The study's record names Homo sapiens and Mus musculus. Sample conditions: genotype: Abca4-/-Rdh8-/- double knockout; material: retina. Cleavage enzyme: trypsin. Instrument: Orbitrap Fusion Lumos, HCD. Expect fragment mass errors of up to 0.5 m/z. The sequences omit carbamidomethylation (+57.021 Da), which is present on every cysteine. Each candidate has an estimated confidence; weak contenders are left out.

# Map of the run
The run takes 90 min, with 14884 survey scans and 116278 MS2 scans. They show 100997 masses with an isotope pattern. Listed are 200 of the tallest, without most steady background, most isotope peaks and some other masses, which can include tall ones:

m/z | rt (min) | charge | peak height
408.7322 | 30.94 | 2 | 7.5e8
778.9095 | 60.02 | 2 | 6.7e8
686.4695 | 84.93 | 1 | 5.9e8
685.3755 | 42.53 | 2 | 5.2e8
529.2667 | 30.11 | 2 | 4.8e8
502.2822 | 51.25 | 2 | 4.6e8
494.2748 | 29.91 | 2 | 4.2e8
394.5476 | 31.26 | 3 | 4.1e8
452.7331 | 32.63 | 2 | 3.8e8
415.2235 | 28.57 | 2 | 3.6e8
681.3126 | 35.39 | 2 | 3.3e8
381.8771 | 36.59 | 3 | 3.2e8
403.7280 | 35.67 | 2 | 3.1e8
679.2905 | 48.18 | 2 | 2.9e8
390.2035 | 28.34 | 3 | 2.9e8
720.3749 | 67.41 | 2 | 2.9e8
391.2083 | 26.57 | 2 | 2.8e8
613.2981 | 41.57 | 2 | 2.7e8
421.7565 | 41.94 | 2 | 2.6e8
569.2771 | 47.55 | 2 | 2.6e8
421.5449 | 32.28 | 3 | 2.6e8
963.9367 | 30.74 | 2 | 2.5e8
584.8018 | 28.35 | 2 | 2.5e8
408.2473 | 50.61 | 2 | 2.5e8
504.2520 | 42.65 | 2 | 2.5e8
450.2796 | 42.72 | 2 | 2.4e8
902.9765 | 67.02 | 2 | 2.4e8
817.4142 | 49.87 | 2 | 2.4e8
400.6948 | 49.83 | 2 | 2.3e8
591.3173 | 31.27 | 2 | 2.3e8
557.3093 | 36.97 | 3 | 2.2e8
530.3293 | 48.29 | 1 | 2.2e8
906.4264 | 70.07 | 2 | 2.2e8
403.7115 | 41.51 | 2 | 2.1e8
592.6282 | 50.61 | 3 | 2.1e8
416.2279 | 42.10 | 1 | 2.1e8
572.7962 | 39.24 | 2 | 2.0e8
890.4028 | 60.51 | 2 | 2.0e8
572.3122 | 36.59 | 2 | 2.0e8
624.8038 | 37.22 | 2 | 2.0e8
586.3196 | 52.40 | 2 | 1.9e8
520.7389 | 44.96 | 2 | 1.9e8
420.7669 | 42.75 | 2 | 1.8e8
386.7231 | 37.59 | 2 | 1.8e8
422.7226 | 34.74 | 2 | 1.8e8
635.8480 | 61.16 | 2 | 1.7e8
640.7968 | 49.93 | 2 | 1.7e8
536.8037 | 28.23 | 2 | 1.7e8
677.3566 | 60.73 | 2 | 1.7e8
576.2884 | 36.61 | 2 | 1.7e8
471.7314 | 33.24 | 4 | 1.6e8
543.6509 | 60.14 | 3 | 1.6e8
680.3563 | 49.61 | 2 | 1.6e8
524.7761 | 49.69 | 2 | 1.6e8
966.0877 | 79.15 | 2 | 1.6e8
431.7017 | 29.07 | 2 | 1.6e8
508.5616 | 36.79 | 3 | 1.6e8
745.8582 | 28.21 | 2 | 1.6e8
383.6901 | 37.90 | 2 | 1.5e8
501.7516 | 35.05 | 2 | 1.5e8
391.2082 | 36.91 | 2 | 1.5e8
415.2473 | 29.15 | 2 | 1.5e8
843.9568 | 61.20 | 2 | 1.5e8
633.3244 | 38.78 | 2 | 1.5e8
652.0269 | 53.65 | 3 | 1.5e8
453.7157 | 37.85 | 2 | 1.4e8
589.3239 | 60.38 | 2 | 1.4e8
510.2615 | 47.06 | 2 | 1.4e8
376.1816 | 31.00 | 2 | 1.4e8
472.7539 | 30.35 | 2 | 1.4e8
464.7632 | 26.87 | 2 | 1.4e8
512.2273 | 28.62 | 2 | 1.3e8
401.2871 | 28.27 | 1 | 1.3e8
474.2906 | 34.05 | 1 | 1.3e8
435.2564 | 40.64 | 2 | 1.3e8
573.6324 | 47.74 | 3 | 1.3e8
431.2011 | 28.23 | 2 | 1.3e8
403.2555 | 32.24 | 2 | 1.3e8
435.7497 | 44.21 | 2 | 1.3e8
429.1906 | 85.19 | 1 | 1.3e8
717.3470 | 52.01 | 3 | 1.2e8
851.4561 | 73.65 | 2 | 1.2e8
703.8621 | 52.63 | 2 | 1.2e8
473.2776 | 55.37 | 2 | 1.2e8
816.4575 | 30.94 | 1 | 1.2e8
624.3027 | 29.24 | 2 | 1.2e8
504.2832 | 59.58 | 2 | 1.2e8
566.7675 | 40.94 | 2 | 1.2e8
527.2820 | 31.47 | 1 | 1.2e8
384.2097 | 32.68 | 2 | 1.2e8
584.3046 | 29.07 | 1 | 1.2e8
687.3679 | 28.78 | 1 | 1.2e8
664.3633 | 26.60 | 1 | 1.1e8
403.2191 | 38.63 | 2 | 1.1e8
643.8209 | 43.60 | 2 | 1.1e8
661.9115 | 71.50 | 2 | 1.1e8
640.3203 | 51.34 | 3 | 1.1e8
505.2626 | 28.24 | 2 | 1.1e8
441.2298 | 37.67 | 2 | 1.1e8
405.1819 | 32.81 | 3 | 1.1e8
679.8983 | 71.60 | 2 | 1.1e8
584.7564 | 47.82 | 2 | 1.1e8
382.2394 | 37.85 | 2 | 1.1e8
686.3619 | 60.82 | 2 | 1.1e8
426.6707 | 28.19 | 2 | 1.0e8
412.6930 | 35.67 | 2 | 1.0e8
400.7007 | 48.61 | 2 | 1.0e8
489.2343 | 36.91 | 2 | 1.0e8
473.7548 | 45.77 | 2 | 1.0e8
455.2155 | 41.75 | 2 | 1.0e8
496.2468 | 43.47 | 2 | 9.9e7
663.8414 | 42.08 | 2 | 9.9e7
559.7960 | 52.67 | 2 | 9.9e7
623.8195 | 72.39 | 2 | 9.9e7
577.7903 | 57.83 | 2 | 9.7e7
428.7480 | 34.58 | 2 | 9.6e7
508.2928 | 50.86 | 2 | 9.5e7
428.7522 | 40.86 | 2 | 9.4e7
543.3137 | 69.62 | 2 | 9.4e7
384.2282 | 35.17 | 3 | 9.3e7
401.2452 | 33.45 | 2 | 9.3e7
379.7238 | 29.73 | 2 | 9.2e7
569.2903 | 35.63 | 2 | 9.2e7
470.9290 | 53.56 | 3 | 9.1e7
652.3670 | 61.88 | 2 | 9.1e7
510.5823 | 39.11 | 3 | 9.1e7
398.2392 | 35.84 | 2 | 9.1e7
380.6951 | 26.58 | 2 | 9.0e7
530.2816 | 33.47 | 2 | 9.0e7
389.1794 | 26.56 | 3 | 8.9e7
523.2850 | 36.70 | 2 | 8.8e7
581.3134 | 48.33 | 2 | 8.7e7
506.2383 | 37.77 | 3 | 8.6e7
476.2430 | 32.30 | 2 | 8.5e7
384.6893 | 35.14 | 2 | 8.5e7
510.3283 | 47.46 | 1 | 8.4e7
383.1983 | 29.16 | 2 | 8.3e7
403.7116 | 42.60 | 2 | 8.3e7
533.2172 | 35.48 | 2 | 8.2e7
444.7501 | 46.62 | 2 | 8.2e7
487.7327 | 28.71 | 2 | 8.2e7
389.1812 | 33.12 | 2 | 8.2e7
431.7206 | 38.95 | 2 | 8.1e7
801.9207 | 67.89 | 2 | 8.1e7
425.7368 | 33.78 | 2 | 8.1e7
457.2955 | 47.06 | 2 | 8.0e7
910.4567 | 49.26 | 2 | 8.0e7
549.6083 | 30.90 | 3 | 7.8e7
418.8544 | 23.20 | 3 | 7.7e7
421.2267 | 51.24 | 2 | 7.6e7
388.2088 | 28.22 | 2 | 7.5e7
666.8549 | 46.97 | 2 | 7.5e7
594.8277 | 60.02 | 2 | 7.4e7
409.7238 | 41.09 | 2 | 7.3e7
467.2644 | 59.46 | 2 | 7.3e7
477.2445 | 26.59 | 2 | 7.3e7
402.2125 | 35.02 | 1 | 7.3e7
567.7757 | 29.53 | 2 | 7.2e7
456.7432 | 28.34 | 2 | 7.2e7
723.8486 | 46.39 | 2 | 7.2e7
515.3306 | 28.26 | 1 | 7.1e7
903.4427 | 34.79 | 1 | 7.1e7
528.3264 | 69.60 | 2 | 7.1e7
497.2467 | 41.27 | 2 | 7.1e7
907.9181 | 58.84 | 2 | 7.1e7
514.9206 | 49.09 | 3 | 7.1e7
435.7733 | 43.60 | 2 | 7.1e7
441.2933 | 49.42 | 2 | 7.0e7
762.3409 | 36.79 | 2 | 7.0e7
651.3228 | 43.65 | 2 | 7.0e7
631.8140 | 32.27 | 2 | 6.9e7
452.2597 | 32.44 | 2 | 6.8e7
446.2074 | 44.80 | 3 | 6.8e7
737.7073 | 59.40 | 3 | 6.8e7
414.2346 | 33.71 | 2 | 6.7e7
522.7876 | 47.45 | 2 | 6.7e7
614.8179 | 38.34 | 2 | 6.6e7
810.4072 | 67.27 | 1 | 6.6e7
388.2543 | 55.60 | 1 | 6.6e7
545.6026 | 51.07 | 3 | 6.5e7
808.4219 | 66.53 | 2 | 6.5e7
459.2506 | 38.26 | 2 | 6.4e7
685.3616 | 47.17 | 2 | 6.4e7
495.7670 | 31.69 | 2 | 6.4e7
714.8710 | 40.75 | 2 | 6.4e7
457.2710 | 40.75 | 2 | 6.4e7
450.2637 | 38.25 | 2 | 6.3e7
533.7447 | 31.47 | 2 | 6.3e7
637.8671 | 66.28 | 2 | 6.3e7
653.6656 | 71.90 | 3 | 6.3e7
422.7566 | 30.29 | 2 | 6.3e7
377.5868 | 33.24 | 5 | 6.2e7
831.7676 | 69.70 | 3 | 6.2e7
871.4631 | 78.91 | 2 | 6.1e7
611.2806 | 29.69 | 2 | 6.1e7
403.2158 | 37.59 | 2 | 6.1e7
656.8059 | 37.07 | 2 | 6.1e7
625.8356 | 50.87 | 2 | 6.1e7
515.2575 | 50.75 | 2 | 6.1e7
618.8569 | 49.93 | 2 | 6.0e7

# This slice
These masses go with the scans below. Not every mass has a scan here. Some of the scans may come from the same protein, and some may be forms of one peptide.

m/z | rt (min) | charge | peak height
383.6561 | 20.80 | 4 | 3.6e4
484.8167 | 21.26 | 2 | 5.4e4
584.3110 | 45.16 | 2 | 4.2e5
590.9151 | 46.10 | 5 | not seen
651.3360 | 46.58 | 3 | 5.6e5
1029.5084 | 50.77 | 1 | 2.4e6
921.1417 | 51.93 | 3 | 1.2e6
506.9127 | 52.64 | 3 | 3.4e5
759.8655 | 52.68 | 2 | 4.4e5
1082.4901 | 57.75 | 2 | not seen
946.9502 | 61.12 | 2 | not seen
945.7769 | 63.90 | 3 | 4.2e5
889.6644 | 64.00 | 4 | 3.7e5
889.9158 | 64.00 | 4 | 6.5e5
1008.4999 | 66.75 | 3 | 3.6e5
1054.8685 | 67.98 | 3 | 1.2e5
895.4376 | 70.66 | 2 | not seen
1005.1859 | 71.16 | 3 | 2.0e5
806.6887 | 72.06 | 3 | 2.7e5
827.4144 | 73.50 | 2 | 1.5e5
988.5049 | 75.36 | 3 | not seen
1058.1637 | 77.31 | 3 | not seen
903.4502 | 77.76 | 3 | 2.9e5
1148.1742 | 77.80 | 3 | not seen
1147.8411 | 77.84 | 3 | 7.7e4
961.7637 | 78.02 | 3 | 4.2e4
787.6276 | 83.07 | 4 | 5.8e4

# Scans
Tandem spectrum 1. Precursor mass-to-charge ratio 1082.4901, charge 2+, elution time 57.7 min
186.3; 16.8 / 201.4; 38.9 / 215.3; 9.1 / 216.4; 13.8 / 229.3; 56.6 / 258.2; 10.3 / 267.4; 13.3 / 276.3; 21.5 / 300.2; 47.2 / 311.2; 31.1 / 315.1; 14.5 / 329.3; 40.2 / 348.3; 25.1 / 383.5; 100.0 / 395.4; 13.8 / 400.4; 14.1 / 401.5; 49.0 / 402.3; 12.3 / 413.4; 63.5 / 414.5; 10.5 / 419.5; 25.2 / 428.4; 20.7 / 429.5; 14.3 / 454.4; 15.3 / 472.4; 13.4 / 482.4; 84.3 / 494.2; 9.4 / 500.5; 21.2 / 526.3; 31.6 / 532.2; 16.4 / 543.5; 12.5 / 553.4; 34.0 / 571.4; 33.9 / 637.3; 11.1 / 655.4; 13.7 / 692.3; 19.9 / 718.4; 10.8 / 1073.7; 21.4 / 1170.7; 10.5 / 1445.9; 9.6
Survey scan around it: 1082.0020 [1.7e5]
Peptide matches:
- DLATVAFCDAQSTQEIHEK picked at isotope +1 (65%)
- DLATVAFCDAQSTQ[Deamidated]EIHEK (15%)
- DLATVAFCDAQ[Deamidated]STQEIHEK (10%)
Protein: Isoform 2 of C-terminal-binding protein 2 (Ctbp2, P56546-2) (or a close relative)
Annotation for the first candidate:
a2 201.4
b2 229.3
y2-H2O 258.2
y2 276.3
b3 300.2
b4-H2O 383.5
y3-H2O 395.4
b4 401.5
b4 isotope 402.3
y3 413.4
y3 isotope 414.5
a5 472.4
b5-H2O 482.4
b5 500.5
y4 526.3
a6 543.5
b6-H2O 553.4
b6 571.4
y5 655.4
b7 718.4
y10 1170.7
y12 1445.9

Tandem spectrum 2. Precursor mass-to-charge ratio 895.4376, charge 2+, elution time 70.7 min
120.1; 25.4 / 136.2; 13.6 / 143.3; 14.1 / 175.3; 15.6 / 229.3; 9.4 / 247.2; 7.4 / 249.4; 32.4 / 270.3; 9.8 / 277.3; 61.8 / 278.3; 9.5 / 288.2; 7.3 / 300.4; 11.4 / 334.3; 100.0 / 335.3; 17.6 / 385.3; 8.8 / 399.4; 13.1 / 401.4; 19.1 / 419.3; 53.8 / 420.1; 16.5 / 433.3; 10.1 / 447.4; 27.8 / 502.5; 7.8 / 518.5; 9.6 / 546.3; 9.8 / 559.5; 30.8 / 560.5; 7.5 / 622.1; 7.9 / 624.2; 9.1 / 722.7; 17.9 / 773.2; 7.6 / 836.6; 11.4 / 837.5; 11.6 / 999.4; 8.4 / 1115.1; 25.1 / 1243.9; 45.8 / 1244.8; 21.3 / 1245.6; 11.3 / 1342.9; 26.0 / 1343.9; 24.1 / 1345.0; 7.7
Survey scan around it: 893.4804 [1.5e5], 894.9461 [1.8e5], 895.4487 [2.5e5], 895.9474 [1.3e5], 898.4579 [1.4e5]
Peptide matches:
- FEGIVEDYN[Deamidated]YGTLLR (75%)
- FEGIVEDYNYGTLLR picked at isotope +1 (10%)
Protein: Protein PBDC1 (Pbdc1, Q9D0B6)
Annotation for the first candidate:
Y immonium 136.2
y1 175.3
a2 249.4
y2-H2O 270.3
b2 277.3
y2 288.2
b3 334.3
y3 401.4
y7++ or a4 419.3
b4 447.4
y4 502.5
a5 518.5
b5 546.3
y5 559.5
y5 isotope 560.5
y6 722.7
y7 837.5

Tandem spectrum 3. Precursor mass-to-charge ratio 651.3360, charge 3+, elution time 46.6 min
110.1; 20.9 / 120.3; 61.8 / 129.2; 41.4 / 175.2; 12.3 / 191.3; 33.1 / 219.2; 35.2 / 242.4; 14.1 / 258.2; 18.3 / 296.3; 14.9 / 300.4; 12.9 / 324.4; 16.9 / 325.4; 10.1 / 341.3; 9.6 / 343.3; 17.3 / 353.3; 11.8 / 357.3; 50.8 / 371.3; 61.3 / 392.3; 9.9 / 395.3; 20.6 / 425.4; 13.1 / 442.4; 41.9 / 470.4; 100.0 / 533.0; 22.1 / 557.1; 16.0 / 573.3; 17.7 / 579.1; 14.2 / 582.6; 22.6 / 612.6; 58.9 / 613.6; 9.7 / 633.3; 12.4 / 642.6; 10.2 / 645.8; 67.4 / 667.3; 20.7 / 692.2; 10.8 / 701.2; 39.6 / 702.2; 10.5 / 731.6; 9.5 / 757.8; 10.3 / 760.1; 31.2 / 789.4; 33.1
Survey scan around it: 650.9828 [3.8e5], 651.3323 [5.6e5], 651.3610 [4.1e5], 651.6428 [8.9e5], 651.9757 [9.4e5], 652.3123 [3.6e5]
Peptide matches: no reliable match

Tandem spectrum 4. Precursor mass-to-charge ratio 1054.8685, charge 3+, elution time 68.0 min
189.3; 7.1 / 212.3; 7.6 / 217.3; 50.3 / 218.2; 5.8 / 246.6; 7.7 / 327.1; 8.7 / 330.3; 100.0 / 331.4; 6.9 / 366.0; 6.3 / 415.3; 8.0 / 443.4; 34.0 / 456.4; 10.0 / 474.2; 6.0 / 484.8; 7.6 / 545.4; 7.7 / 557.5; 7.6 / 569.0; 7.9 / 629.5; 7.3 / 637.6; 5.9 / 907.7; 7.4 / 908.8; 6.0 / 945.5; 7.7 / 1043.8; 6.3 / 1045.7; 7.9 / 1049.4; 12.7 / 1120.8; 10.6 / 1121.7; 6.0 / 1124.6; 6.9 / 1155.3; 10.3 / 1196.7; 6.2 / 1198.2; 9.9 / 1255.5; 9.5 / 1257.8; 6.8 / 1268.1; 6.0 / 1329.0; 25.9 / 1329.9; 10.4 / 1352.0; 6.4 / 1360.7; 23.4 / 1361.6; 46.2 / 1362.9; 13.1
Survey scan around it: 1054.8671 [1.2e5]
Peptide matches:
- SELLPNDM[Oxidation]ASLGTTALQFHPAGPLQTPSPR (90%)
Protein: Isoform 2 of C-terminal-binding protein 2 (Ctbp2, P56546-2)
Annotation:
a2 189.3
b2 217.3
b3 330.3
b4 443.4
y4 456.4
y5 557.5
y12++ 629.5
y26+++ 907.7
y11 1120.8
y11 isotope 1121.7
y24++ 1255.5
y12 1257.8
y26-H2O++ 1352.0
y26++ 1360.7

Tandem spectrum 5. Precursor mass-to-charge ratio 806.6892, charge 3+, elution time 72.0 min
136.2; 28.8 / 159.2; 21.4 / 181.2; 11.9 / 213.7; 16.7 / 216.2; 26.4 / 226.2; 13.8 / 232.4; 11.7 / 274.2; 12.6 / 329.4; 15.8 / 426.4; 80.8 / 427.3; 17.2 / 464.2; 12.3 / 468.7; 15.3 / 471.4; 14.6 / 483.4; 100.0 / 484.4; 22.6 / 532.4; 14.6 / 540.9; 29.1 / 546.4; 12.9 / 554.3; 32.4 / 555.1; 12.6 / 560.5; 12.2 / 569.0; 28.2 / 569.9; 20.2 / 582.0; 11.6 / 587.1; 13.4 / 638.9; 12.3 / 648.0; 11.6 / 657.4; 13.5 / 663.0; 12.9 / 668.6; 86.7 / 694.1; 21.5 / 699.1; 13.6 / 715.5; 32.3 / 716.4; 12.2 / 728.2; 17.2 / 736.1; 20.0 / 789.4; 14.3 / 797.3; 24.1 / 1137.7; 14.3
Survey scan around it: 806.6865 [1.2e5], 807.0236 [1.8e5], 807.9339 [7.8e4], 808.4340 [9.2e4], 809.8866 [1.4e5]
Peptide matches:
- SQSWDAAGWYEGPWENAGPPGR (99%)
Protein: Isoform 2 of C-terminal-binding protein 2 (Ctbp2, P56546-2) (or a close relative)
Annotation:
Y immonium 136.2
W immonium 159.2
y4++ 213.7
b2 216.2
y2 232.4
y3 329.4
y4 426.4
y4 isotope 427.3
b4-H2O 471.4
y5 483.4
y5 isotope 484.4
y10++ 540.9
y6 554.3
y11-H2O++ 560.5
b6-H2O 657.4
y7 668.6
y13++ 715.5
y8 797.3
y11 1137.7

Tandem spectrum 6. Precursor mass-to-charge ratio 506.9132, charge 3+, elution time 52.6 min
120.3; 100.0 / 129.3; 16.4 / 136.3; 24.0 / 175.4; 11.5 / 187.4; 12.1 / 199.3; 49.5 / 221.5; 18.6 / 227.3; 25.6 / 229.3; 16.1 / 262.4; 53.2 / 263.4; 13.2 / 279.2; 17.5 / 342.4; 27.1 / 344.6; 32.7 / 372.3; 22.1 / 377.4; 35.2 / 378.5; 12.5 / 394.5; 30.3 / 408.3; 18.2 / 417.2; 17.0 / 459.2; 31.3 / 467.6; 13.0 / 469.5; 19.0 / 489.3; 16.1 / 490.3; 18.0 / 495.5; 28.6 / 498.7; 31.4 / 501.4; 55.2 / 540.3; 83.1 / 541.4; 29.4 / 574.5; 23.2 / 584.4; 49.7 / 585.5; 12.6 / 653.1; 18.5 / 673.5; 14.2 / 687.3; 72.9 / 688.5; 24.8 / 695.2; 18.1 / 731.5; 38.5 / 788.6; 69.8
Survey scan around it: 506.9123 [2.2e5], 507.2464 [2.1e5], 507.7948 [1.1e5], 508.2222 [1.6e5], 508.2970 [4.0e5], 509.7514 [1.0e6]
Peptide matches:
- KGSVPDFTFYDSR (99%)
Protein: Isoform 2 of C-terminal-binding protein 2 (Ctbp2, P56546-2) (or a close relative)
Annotation:
F immonium 120.3
Y immonium 136.3
y1 175.4
y2 262.4
b4 372.3
y3 377.4
y3 isotope 378.5
b5 469.5
b9++ 490.3
y4 540.3
y4 isotope 541.4
y9++ 574.5
b6 584.4
b6 isotope 585.5
y5 687.3
y5 isotope 688.5
b7 731.5
y6 788.6

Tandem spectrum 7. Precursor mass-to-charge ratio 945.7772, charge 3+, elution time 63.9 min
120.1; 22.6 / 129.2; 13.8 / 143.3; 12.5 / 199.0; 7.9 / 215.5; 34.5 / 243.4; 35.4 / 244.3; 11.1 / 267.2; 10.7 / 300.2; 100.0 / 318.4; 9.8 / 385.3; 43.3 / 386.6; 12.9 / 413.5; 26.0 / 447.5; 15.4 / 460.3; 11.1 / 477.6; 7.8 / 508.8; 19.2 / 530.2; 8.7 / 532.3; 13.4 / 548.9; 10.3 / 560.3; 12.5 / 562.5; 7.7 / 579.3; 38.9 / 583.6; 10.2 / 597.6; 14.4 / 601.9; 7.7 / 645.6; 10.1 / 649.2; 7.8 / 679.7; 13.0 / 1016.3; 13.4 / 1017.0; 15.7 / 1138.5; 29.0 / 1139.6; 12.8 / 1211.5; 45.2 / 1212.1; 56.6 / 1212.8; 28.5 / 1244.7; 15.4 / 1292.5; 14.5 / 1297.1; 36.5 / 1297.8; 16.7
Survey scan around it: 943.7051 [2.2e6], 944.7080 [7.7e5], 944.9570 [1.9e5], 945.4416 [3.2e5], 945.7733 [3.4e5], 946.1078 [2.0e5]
Peptide matches:
- LEGIFFSCSTEFNTGKPPQDSPYGR picked at isotope +1 (70%)
- LEGIFFSCSTEFN[Deamidated]TGKPPQDSPYGR (15%)
Protein: Phytanoyl-CoA hydroxylase-interacting protein-like (Phyhipl, Q8BGT8)
Annotation for the first candidate:
F immonium 120.1
b2 243.4
b3 300.2
a4 385.3
b4 413.5
y8++ 460.3
y9++ 508.8
a5 532.3
b5 560.3
y5-NH3 562.5
y5 579.3
y9 1016.3
y21++ 1211.5
y23++ 1297.1

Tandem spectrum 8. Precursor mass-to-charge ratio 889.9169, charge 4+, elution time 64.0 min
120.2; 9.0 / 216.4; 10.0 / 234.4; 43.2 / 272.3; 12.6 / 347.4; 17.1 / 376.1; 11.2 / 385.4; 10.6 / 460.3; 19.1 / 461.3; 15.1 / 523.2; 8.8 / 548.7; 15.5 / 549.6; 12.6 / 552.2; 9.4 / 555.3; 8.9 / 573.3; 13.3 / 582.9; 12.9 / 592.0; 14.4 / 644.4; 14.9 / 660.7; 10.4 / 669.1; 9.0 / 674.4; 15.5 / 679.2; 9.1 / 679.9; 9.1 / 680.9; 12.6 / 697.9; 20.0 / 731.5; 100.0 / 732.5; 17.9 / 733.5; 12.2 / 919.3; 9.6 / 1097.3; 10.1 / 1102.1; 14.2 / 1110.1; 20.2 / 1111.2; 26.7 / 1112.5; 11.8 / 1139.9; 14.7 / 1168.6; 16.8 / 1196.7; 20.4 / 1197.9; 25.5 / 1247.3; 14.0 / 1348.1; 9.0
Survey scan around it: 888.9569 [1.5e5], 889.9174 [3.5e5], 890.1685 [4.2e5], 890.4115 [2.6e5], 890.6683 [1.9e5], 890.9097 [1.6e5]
Peptide matches:
- KECENCDCLQGFQLTHSLGGGTGSGMGTLLISK picked at isotope +1 (85%)
Protein: Tubulin beta-3 chain (Tubb3, Q9ERD7)
Annotation:
F immonium 120.2
y2 234.4
y3 347.4
y4 460.3
b8++ 548.7
y5-H2O 555.3
y5 573.3
y12++ 582.9
y6 674.4
b11++ 697.9
y7 731.5
y7 isotope 732.5
b7-NH3 or y9 919.3
y23++ 1110.1
b18++ 1111.2
b19++ 1139.9
b21++ 1196.7
b22++ 1247.3

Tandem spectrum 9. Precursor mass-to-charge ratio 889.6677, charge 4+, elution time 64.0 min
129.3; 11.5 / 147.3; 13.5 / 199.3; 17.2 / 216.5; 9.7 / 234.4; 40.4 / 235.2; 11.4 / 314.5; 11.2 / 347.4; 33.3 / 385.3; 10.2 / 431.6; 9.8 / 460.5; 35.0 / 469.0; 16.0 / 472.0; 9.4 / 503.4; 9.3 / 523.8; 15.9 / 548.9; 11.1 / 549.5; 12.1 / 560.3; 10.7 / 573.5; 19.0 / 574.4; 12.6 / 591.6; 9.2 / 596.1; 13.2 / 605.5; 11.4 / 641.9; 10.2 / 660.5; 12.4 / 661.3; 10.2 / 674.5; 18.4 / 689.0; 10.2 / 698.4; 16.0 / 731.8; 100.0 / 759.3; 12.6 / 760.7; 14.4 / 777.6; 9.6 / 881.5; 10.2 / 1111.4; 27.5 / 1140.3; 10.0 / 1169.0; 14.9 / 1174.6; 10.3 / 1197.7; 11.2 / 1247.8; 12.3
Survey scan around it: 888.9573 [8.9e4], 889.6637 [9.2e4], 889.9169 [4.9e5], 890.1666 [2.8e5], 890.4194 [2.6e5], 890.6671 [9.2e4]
Peptide matches:
- KECENCDCLQGFQLTHSLGGGTGSGMGTLLISK (99%)
Protein: Tubulin beta-3 chain (Tubb3, Q9ERD7)
Annotation:
y1-H2O 129.3
y1 147.3
y2 234.4
y3 347.4
y4 460.5
b7++ 469.0
b8++ 548.9
y5 573.5
b9++ 605.5
y6 674.5
y7 731.8
b18++ 1111.4

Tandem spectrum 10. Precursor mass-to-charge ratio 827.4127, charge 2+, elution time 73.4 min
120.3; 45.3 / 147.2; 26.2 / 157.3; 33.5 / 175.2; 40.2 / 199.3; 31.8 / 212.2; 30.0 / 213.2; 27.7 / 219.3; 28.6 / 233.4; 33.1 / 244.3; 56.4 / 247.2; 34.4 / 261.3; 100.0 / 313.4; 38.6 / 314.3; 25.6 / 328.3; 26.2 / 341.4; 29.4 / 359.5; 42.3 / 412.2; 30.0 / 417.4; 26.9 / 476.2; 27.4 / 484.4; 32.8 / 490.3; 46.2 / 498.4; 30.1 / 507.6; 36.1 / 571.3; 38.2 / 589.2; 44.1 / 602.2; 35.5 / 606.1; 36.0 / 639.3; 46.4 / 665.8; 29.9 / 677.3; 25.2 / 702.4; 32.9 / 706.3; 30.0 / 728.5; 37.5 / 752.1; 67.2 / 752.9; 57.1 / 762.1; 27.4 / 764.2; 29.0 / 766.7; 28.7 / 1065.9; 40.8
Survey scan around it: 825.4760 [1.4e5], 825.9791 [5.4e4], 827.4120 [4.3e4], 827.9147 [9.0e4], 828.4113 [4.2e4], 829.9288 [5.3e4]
Peptide matches:
- GTAEMVLAELYVSDR (99%)
Protein: Asparagine--tRNA ligase, cytoplasmic (Nars1, Q8BP47)
Annotation:
y1 175.2
b3-H2O 212.2
b4-H2O 341.4
b4 359.5
y4 476.2
b5 490.3
b6-H2O 571.3
b6 589.2
y5 639.3
b7 702.4
y9 1065.9

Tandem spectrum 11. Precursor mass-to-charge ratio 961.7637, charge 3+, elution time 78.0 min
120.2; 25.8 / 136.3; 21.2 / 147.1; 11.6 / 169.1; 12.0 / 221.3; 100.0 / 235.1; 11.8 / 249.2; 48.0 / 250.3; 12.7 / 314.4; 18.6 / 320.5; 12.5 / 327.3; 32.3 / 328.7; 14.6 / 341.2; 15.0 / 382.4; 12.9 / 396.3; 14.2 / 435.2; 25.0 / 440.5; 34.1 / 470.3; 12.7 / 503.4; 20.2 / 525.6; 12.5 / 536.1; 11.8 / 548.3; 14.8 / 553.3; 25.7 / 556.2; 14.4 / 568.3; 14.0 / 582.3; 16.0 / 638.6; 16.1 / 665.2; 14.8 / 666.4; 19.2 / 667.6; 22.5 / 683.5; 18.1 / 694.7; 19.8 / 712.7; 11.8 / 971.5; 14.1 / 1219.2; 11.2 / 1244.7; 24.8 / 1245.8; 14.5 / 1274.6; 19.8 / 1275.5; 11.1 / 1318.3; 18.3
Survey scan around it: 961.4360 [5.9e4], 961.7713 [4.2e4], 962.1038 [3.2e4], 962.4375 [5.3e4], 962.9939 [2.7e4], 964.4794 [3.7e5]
Peptide matches:
- TFFGDDFIPN[Deamidated]DILIGCEEEAEEHGK (35%)
- TFFGDDFIPNDILIGCEEEAEEHGK picked at isotope +1 (10%)
Protein: DNA mismatch repair protein Msh6 (Msh6, P54276), if the peptide is right
Annotation for the first candidate:
F immonium 120.2
y1 147.1
a2 221.3
b2 249.2
y3 341.2
b3 396.3
b4-H2O 435.2
y4 470.3
b5 568.3
y5-NH3 582.3
b6-H2O 665.2
b6 or b12-H2O++ 683.5
y12++ 694.7
y22++ 1244.7
y11 1274.6
y11 isotope 1275.5
y23++ 1318.3

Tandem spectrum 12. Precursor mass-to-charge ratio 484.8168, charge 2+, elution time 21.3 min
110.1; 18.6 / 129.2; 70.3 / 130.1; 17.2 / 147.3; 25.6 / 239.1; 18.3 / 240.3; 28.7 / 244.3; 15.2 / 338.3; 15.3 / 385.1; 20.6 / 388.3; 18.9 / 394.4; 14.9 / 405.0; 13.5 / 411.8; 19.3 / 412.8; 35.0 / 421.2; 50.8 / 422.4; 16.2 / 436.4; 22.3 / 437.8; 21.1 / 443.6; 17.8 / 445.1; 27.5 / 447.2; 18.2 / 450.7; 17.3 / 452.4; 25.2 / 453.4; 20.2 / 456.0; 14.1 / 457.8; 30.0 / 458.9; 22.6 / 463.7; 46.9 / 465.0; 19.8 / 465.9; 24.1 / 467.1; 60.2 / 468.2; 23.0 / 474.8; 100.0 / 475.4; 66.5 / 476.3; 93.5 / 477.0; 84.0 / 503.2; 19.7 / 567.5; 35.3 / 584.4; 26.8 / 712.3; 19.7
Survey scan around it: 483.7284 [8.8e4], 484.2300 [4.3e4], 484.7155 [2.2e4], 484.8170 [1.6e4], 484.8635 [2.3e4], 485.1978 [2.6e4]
Peptide matches:
- KQKPVLQK (85%)
Protein: 2-oxoglutarate dehydrogenase complex component E1 (Ogdh, Q60597)
Annotation:
y1 147.3
b2-H2O 239.1
b2-NH3 240.3
y4++ 244.3
b3 385.1
y3 388.3
y7++ 421.2
precursor-H2O++ 475.4
y5 584.4
y6 712.3

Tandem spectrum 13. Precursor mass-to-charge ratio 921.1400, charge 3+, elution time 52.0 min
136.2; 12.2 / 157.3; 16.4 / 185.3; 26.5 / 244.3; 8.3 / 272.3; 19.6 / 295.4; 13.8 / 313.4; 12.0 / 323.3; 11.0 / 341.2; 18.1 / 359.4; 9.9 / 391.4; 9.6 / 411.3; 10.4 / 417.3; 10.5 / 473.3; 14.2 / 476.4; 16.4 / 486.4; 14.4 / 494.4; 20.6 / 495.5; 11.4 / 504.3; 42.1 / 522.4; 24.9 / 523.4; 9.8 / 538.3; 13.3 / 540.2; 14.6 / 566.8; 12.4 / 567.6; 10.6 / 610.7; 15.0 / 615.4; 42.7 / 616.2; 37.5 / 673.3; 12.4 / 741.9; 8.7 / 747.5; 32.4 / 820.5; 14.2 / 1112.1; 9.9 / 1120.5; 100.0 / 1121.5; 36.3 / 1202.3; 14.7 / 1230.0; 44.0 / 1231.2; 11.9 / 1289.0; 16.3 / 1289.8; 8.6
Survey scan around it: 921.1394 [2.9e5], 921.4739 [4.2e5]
Peptide matches:
- LASSYPSQAGVALTAN[Deamidated]PGPSAPLHSNPR (50%)
- LASSYPSQ[Deamidated]AGVALTANPGPSAPLHSNPR (20%)
- LASSYPSQAGVALTANPGPSAPLHSNPR picked at isotope +1 (15%)
Protein: Isoform 2 of C-terminal-binding protein 2 (Ctbp2, P56546-2)
Annotation for the first candidate:
Y immonium 136.2
a2 or y1-H2O 157.3
b2 185.3
a3 244.3
y2 or b3 272.3
b4-H2O 341.2
b4 359.4
y4 473.3
a5 494.4
b5-H2O 504.3
b5 522.4
b5 isotope 523.4
y12++ 615.4
y23+++ 747.5
y7 820.5
y23++ 1120.5
y24++ 1202.3
y12 1230.0

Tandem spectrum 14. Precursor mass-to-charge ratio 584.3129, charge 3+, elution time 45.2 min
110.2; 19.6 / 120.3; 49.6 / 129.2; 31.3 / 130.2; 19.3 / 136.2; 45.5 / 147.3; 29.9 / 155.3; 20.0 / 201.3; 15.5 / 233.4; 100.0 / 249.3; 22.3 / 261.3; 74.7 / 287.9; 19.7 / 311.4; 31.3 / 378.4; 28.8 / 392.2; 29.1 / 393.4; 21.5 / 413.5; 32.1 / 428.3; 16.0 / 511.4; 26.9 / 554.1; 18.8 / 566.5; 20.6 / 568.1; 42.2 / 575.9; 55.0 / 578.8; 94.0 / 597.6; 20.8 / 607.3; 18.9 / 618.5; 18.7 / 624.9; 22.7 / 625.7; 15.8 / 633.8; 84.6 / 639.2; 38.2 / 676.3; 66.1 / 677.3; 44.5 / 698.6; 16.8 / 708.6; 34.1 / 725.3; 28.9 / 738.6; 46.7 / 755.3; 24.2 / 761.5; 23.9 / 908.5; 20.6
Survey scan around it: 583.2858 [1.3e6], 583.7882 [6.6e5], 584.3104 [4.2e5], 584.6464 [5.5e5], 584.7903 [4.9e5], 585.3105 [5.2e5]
Peptide matches: unknown

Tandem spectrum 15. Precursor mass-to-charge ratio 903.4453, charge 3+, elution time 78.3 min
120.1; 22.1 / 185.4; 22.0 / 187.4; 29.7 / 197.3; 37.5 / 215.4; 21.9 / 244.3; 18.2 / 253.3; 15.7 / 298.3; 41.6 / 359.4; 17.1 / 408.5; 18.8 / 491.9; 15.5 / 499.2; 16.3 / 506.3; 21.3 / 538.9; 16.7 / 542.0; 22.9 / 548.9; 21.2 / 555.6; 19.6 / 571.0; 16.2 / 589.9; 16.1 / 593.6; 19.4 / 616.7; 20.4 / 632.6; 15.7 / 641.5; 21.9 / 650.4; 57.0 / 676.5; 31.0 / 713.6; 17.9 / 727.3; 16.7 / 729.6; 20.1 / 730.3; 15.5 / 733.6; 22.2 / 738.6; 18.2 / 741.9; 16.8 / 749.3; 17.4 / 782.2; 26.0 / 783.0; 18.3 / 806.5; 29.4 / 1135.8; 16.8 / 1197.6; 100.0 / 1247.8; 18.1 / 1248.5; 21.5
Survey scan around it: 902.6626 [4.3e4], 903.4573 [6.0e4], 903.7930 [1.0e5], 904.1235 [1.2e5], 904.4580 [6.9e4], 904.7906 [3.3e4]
Peptide matches:
- LTTPTYGDLNHLVSATMSGVTTCLR (75%)
Protein: Tubulin beta-5 chain (Tubb5, P99024) (or a close relative), if the peptide is right
Annotation:
b2-H2O 197.3
b2 215.4
b3-H2O 298.3
y5 650.4
b13++ 713.6
y6 749.3
y7 806.5
y23++ 1247.8

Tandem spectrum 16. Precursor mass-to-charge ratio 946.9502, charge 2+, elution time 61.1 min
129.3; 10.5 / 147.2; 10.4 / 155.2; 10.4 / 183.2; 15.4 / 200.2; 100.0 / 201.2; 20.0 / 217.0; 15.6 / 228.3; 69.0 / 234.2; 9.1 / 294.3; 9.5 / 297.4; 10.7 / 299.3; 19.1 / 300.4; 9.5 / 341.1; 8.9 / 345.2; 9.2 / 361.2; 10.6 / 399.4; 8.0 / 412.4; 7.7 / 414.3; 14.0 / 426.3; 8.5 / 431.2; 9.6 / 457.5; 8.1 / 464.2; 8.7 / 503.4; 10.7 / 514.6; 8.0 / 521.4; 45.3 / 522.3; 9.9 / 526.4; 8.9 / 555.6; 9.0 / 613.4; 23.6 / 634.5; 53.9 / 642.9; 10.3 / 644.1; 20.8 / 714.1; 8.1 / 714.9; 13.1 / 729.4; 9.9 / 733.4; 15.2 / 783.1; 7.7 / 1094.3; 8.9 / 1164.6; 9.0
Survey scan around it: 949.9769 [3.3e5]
Peptide matches:
- NLADEDAASCLVLGTESK (99%)
Protein: BBSome complex member BBS1 (Bbs1, Q3V3N7)
Annotation:
y1-H2O 129.3
y1 147.2
a2 200.2
b2 228.3
y2 234.2
b3 299.3
y3-H2O 345.2
b4 414.3
y4 464.2
y5-H2O 503.4
y5 521.4
y5 isotope 522.3
b5-NH3 526.4
y6 634.5
b7 729.4
y7 733.4
y11 1164.6

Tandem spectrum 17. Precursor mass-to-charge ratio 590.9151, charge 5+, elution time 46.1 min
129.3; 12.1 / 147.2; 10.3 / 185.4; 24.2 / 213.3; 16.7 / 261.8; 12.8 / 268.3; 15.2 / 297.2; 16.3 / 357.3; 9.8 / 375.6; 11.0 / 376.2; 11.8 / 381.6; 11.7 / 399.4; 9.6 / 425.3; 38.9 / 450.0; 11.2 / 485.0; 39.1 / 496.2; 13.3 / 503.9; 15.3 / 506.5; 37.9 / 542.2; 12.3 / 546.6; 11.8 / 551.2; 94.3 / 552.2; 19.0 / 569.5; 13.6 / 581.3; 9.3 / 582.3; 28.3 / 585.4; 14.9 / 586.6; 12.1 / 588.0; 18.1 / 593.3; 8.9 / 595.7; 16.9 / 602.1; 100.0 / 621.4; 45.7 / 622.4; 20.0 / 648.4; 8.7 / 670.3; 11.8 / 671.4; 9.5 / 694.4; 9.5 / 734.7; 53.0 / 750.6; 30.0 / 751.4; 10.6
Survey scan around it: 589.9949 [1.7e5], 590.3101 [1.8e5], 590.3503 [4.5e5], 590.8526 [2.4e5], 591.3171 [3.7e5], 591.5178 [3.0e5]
Peptide matches:
- KPGAAPVEPSTLPPVSQSLHTPHSPYQK (90%)
Protein: Isoform 2 of C-terminal-binding protein 2 (Ctbp2, P56546-2)
Annotation:
y1 147.2
b5++ 213.3
b6++ 261.8
y4++ 268.3
b5 425.3
y15+++ 569.5
y16+++ 602.1
b7 621.4
y20+++ 734.7
b8 750.6
b8 isotope 751.4

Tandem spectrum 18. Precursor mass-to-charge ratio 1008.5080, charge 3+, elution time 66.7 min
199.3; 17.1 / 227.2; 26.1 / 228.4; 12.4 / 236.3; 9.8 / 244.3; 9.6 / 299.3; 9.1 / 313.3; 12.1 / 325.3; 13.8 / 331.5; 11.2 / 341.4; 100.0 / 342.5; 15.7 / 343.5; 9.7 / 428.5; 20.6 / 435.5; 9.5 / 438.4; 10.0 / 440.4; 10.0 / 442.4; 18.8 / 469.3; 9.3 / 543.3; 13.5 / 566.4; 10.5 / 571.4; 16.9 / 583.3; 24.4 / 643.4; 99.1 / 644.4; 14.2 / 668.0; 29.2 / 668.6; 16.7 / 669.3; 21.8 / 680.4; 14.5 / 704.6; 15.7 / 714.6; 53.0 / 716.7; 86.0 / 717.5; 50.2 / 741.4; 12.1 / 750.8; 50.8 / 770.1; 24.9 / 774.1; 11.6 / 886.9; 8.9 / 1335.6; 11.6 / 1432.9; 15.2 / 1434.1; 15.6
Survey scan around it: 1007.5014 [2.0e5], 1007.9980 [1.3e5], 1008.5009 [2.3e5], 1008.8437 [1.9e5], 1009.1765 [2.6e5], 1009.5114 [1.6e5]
Peptide matches:
- QVAPTCLVVDPSSAVPTENSTGVAPGSLNR (60%)
Protein: Isoform 2 of C-terminal-binding protein 2 (Ctbp2, P56546-2), if the peptide is right
Annotation:
b3 299.3
a5 469.3
y6 643.4
y6 isotope 644.4
y7 714.6
y15++ 750.8

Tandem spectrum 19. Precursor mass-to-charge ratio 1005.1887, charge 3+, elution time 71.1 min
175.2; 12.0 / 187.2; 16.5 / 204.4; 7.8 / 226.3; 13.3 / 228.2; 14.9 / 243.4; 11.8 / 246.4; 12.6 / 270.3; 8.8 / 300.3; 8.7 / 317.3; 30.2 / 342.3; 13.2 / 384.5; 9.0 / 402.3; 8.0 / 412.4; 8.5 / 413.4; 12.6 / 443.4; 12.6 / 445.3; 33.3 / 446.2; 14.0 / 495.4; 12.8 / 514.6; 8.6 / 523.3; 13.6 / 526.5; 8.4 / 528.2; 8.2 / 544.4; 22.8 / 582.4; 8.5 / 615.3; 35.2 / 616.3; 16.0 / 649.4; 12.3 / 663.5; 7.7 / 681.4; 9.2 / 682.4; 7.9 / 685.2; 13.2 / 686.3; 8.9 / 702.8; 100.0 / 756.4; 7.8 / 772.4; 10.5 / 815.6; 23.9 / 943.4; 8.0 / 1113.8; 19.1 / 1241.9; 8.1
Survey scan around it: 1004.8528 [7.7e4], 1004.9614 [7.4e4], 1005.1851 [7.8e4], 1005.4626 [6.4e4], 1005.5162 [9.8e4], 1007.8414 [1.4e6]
Peptide matches:
- VQNTSLEAIVQNASSDNQGIQLSAVQAAR picked at isotope +1 (85%)
Protein: Importin subunit alpha-3 (Kpna4, O35343)
Annotation:
y1 175.2
b2 228.2
y2 246.4
y3-NH3 300.3
y3 317.3
b3 342.3
b4 443.4
y4 445.3
y5-H2O 526.5
y5 544.4
y6 615.3
y6 isotope 616.3
y7 702.8
b7 772.4
y8 815.6
y9 943.4
y11 1113.8
y12 1241.9

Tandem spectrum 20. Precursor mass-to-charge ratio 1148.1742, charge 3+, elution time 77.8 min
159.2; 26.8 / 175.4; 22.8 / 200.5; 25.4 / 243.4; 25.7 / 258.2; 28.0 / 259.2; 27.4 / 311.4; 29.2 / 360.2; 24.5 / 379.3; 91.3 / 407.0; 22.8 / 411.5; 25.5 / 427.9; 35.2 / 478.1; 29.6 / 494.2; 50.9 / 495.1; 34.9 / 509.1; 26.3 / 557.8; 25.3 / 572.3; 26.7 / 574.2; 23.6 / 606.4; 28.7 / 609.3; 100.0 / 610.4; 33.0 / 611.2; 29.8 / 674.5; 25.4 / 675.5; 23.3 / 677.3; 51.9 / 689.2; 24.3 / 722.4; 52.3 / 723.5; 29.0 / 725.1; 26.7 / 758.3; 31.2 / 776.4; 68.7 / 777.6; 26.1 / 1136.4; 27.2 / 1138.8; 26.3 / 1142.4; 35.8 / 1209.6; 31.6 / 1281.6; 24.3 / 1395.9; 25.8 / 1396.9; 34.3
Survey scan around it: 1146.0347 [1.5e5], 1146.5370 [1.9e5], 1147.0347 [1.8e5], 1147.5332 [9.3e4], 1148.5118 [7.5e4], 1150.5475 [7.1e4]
Peptide matches:
- KADYQAVDDEIEANIEEIDANEEDIDDGFR picked at isotope +1 (55%)
- KADYQAVDDEIEAN[Deamidated]IEEIDANEEDIDDGFR (15%)
- KADYQAVDDEIEANIEEIDAN[Deamidated]EEDIDDGFR (10%)
Protein: Calpain-2 catalytic subunit (Capn2, O08529), if the peptide is right
Annotation for the first candidate:
y3 379.3
y4 494.2
b5 606.4
y5 609.3
y5 isotope 610.4
b6 677.3
y6 722.4
y6 isotope 723.5
b13++ 725.1
b7 776.4
y10 1209.6

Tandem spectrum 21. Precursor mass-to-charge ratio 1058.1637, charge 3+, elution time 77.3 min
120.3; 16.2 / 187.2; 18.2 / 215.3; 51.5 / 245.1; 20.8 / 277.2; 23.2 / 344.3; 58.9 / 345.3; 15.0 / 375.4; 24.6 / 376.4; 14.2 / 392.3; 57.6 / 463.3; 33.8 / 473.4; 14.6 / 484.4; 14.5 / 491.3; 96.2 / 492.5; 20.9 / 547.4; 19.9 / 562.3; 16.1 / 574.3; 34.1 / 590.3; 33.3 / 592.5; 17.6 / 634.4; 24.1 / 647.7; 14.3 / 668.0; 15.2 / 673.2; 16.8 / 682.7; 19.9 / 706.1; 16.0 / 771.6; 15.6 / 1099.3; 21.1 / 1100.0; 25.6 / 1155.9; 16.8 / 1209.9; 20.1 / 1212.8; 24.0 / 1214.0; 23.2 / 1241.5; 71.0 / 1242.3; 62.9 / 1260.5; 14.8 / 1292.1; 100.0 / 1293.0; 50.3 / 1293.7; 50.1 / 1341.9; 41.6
Peptide matches:
- VDEFVTGNLSFDQIN[Deamidated]QAFDLM[Oxidation]HSGDSIR (30%)
- VDEFVTGNLSFDQ[Deamidated]INQAFDLM[Oxidation]HSGDSIR (20%)
- VDEFVTGNLSFDQINQ[Deamidated]AFDLM[Oxidation]HSGDSIR (20%)
- VDEFVTGN[Deamidated]LSFDQINQAFDLM[Oxidation]HSGDSIR (10%)
Protein: Alcohol dehydrogenase class-3 (Adh5, P28474)
Annotation for the first candidate:
F immonium 120.3
a2 187.2
b2 215.3
b3 344.3
y3 375.4
a4 463.3
y4-NH3 or b4-H2O 473.4
b4 491.3
y5 547.4
a5 562.3
b5 590.3
y6 634.4
y11++ 647.7
y7 771.6
y20++ 1155.9
b11 1209.9
y22++ 1241.5
y23++ 1292.1
y11 1293.7
y24++ 1341.9

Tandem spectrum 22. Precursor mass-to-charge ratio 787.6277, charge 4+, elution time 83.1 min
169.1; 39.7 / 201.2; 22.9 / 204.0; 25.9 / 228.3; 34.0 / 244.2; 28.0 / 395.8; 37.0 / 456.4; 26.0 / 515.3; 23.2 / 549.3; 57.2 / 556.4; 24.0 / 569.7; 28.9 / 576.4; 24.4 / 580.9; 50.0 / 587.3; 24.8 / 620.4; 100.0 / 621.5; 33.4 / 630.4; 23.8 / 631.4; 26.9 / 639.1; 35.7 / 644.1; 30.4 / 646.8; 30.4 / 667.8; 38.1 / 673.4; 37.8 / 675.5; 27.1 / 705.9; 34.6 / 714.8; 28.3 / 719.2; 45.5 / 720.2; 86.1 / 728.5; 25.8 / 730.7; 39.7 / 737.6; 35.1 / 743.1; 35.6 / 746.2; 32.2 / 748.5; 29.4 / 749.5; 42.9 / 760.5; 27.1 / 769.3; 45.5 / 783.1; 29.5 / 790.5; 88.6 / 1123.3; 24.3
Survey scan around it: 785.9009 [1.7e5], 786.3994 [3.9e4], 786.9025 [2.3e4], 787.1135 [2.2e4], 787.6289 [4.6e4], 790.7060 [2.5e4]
Peptide matches:
- GQDMETEAHQNKLEEM[Oxidation]INELAVAMTAVK picked at isotope +1 (75%)
Protein: Transmembrane emp24 domain-containing protein 2 (Tmed2, Q9R0Q3), if the peptide is right
Annotation:
y8++ 395.8
y5 549.3
b15+++ 580.9
y6 620.4
y6 isotope 621.5
b17+++ 667.8
b18+++ 705.9
y7 719.2
precursor-H2O++++ 783.1
y8 790.5

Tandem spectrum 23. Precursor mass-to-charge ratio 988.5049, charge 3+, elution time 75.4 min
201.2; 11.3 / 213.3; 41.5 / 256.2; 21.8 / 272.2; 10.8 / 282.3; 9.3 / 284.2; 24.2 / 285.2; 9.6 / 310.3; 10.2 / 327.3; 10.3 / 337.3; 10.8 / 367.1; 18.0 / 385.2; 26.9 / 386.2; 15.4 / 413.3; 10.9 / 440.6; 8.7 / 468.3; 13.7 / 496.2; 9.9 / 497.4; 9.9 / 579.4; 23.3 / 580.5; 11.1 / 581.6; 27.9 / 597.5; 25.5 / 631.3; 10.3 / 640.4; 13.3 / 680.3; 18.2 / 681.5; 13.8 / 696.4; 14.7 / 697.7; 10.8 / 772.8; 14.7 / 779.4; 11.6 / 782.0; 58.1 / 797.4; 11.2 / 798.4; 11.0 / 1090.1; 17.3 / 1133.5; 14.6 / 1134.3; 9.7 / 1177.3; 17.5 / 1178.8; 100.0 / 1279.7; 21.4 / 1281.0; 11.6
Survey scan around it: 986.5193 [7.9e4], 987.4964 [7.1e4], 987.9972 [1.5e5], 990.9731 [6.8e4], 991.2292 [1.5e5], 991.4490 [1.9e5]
Peptide matches:
- NPDLGHGPPHRGTGAEAGGHRVLSPSHPR (75%)
Annotation:
y2 272.2
b3 327.3
y4 496.2
b5 497.4
y6 680.3
b14++ 697.7
b16++ 797.4
b24-H2O++ 1177.3
b11 1178.8

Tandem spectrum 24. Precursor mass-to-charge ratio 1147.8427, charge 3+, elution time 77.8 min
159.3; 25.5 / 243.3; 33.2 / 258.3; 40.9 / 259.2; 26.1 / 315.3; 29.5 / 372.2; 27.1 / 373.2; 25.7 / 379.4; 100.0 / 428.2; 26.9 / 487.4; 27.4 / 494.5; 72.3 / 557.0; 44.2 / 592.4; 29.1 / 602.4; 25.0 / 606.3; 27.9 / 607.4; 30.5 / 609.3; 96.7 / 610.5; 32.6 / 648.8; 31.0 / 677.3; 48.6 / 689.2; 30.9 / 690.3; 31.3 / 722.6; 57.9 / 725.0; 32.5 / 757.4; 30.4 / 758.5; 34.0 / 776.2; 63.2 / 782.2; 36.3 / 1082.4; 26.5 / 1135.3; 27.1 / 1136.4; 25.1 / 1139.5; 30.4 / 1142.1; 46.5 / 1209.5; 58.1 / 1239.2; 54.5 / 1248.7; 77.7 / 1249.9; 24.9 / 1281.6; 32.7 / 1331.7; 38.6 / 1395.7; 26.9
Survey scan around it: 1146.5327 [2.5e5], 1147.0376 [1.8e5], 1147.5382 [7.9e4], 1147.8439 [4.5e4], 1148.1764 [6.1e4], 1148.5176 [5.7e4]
Peptide matches:
- KADYQAVDDEIEANIEEIDANEEDIDDGFR (99%)
Protein: Calpain-2 catalytic subunit (Capn2, O08529)
Annotation:
b3 315.3
y3 379.4
y4 494.5
y5-NH3 592.4
b5 606.3
y5 609.3
b6 677.3
y6 722.6
b13++ 725.0
b7-H2O 758.5
b14++ 782.2
precursor-H2O+++ 1142.1
y10 1209.5
b11 1248.7
b11 isotope 1249.9
y12 1395.7

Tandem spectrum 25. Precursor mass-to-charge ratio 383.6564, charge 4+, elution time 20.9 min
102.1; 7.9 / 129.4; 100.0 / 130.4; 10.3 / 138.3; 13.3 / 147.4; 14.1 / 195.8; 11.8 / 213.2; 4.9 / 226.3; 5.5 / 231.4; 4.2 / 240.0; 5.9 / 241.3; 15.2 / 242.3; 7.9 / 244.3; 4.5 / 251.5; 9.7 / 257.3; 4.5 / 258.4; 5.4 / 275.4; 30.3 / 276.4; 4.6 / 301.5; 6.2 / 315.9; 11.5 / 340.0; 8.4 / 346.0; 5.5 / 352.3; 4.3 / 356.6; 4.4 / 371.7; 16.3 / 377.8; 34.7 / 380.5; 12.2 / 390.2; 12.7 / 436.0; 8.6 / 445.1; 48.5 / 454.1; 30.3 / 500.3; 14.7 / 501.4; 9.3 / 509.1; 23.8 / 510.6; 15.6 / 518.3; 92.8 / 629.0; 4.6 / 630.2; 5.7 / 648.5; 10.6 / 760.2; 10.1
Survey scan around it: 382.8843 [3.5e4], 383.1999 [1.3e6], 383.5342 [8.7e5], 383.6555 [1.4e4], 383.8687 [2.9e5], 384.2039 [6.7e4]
Peptide matches:
- EQEEQEEEGAGPAE (45%)
Protein: Zinc finger and BTB domain-containing protein 17 (ZBTB17, Q13105, Homo sapiens), if the peptide is right
Annotation:
a1 102.1
b2-H2O 240.0
y7 630.2
b12-H2O++ 648.5

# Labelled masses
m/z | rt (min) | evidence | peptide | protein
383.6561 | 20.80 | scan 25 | EQEEQEEEGAGPAE (only a guess) | ZBTB17, if the peptide is right
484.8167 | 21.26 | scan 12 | KQKPVLQK | Ogdh
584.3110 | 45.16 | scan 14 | not assigned | -
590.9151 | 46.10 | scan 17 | KPGAAPVEPSTLPPVSQSLHTPHSPYQK | Ctbp2
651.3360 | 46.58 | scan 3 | not assigned | -
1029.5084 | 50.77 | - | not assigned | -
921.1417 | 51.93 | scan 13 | LASSYPSQAGVALTAN[Deamidated]PGPSAPLHSNPR (modification uncertain) | Ctbp2
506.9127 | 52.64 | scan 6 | KGSVPDFTFYDSR | Ctbp2 (or a close relative)
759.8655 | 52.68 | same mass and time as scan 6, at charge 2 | KGSVPDFTFYDSR | Ctbp2 (or a close relative)
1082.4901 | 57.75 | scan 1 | DLATVAFCDAQSTQEIHEK picked at isotope +1 (modification uncertain) | Ctbp2 (or a close relative)
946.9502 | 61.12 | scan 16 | NLADEDAASCLVLGTESK | Bbs1
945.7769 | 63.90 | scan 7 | LEGIFFSCSTEFNTGKPPQDSPYGR picked at isotope +1 (modification uncertain) | Phyhipl
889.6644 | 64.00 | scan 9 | KECENCDCLQGFQLTHSLGGGTGSGMGTLLISK | Tubb3
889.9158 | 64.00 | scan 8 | KECENCDCLQGFQLTHSLGGGTGSGMGTLLISK picked at isotope +1 | Tubb3
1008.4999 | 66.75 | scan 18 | QVAPTCLVVDPSSAVPTENSTGVAPGSLNR (uncertain) | Ctbp2, if the peptide is right
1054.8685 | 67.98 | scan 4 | SELLPNDM[Oxidation]ASLGTTALQFHPAGPLQTPSPR | Ctbp2
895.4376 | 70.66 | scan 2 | FEGIVEDYN[Deamidated]YGTLLR (uncertain) | Pbdc1
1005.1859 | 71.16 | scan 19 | VQNTSLEAIVQNASSDNQGIQLSAVQAAR picked at isotope +1 | Kpna4
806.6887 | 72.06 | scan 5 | SQSWDAAGWYEGPWENAGPPGR | Ctbp2 (or a close relative)
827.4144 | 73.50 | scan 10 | GTAEMVLAELYVSDR | Nars1
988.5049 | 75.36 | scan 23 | NPDLGHGPPHRGTGAEAGGHRVLSPSHPR (uncertain) | -
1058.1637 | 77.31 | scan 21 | VDEFVTGNLSFDQIN[Deamidated]QAFDLM[Oxidation]HSGDSIR (site uncertain) | Adh5
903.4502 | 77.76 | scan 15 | LTTPTYGDLNHLVSATMSGVTTCLR (uncertain) | Tubb5 (or a close relative), if the peptide is right
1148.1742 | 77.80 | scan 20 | KADYQAVDDEIEANIEEIDANEEDIDDGFR picked at isotope +1 (uncertain) | Capn2, if the peptide is right
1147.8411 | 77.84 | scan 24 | KADYQAVDDEIEANIEEIDANEEDIDDGFR | Capn2
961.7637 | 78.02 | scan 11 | TFFGDDFIPN[Deamidated]DILIGCEEEAEEHGK (only a guess) | Msh6, if the peptide is right
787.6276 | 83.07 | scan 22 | GQDMETEAHQNKLEEM[Oxidation]INELAVAMTAVK picked at isotope +1 (uncertain) | Tmed2, if the peptide is right

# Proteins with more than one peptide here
- Scans 1, 4, 5, 6, 13 and 17: 6 peptides of Isoform 2 of C-terminal-binding protein 2 (Ctbp2, P56546-2). These scans cover residues 13-34, 75-87, 370-399, 452-479, 516-543 and 596-614 of its 988 residues. 3 of the peptides could also come from a close relative. Scan 18 may belong here too.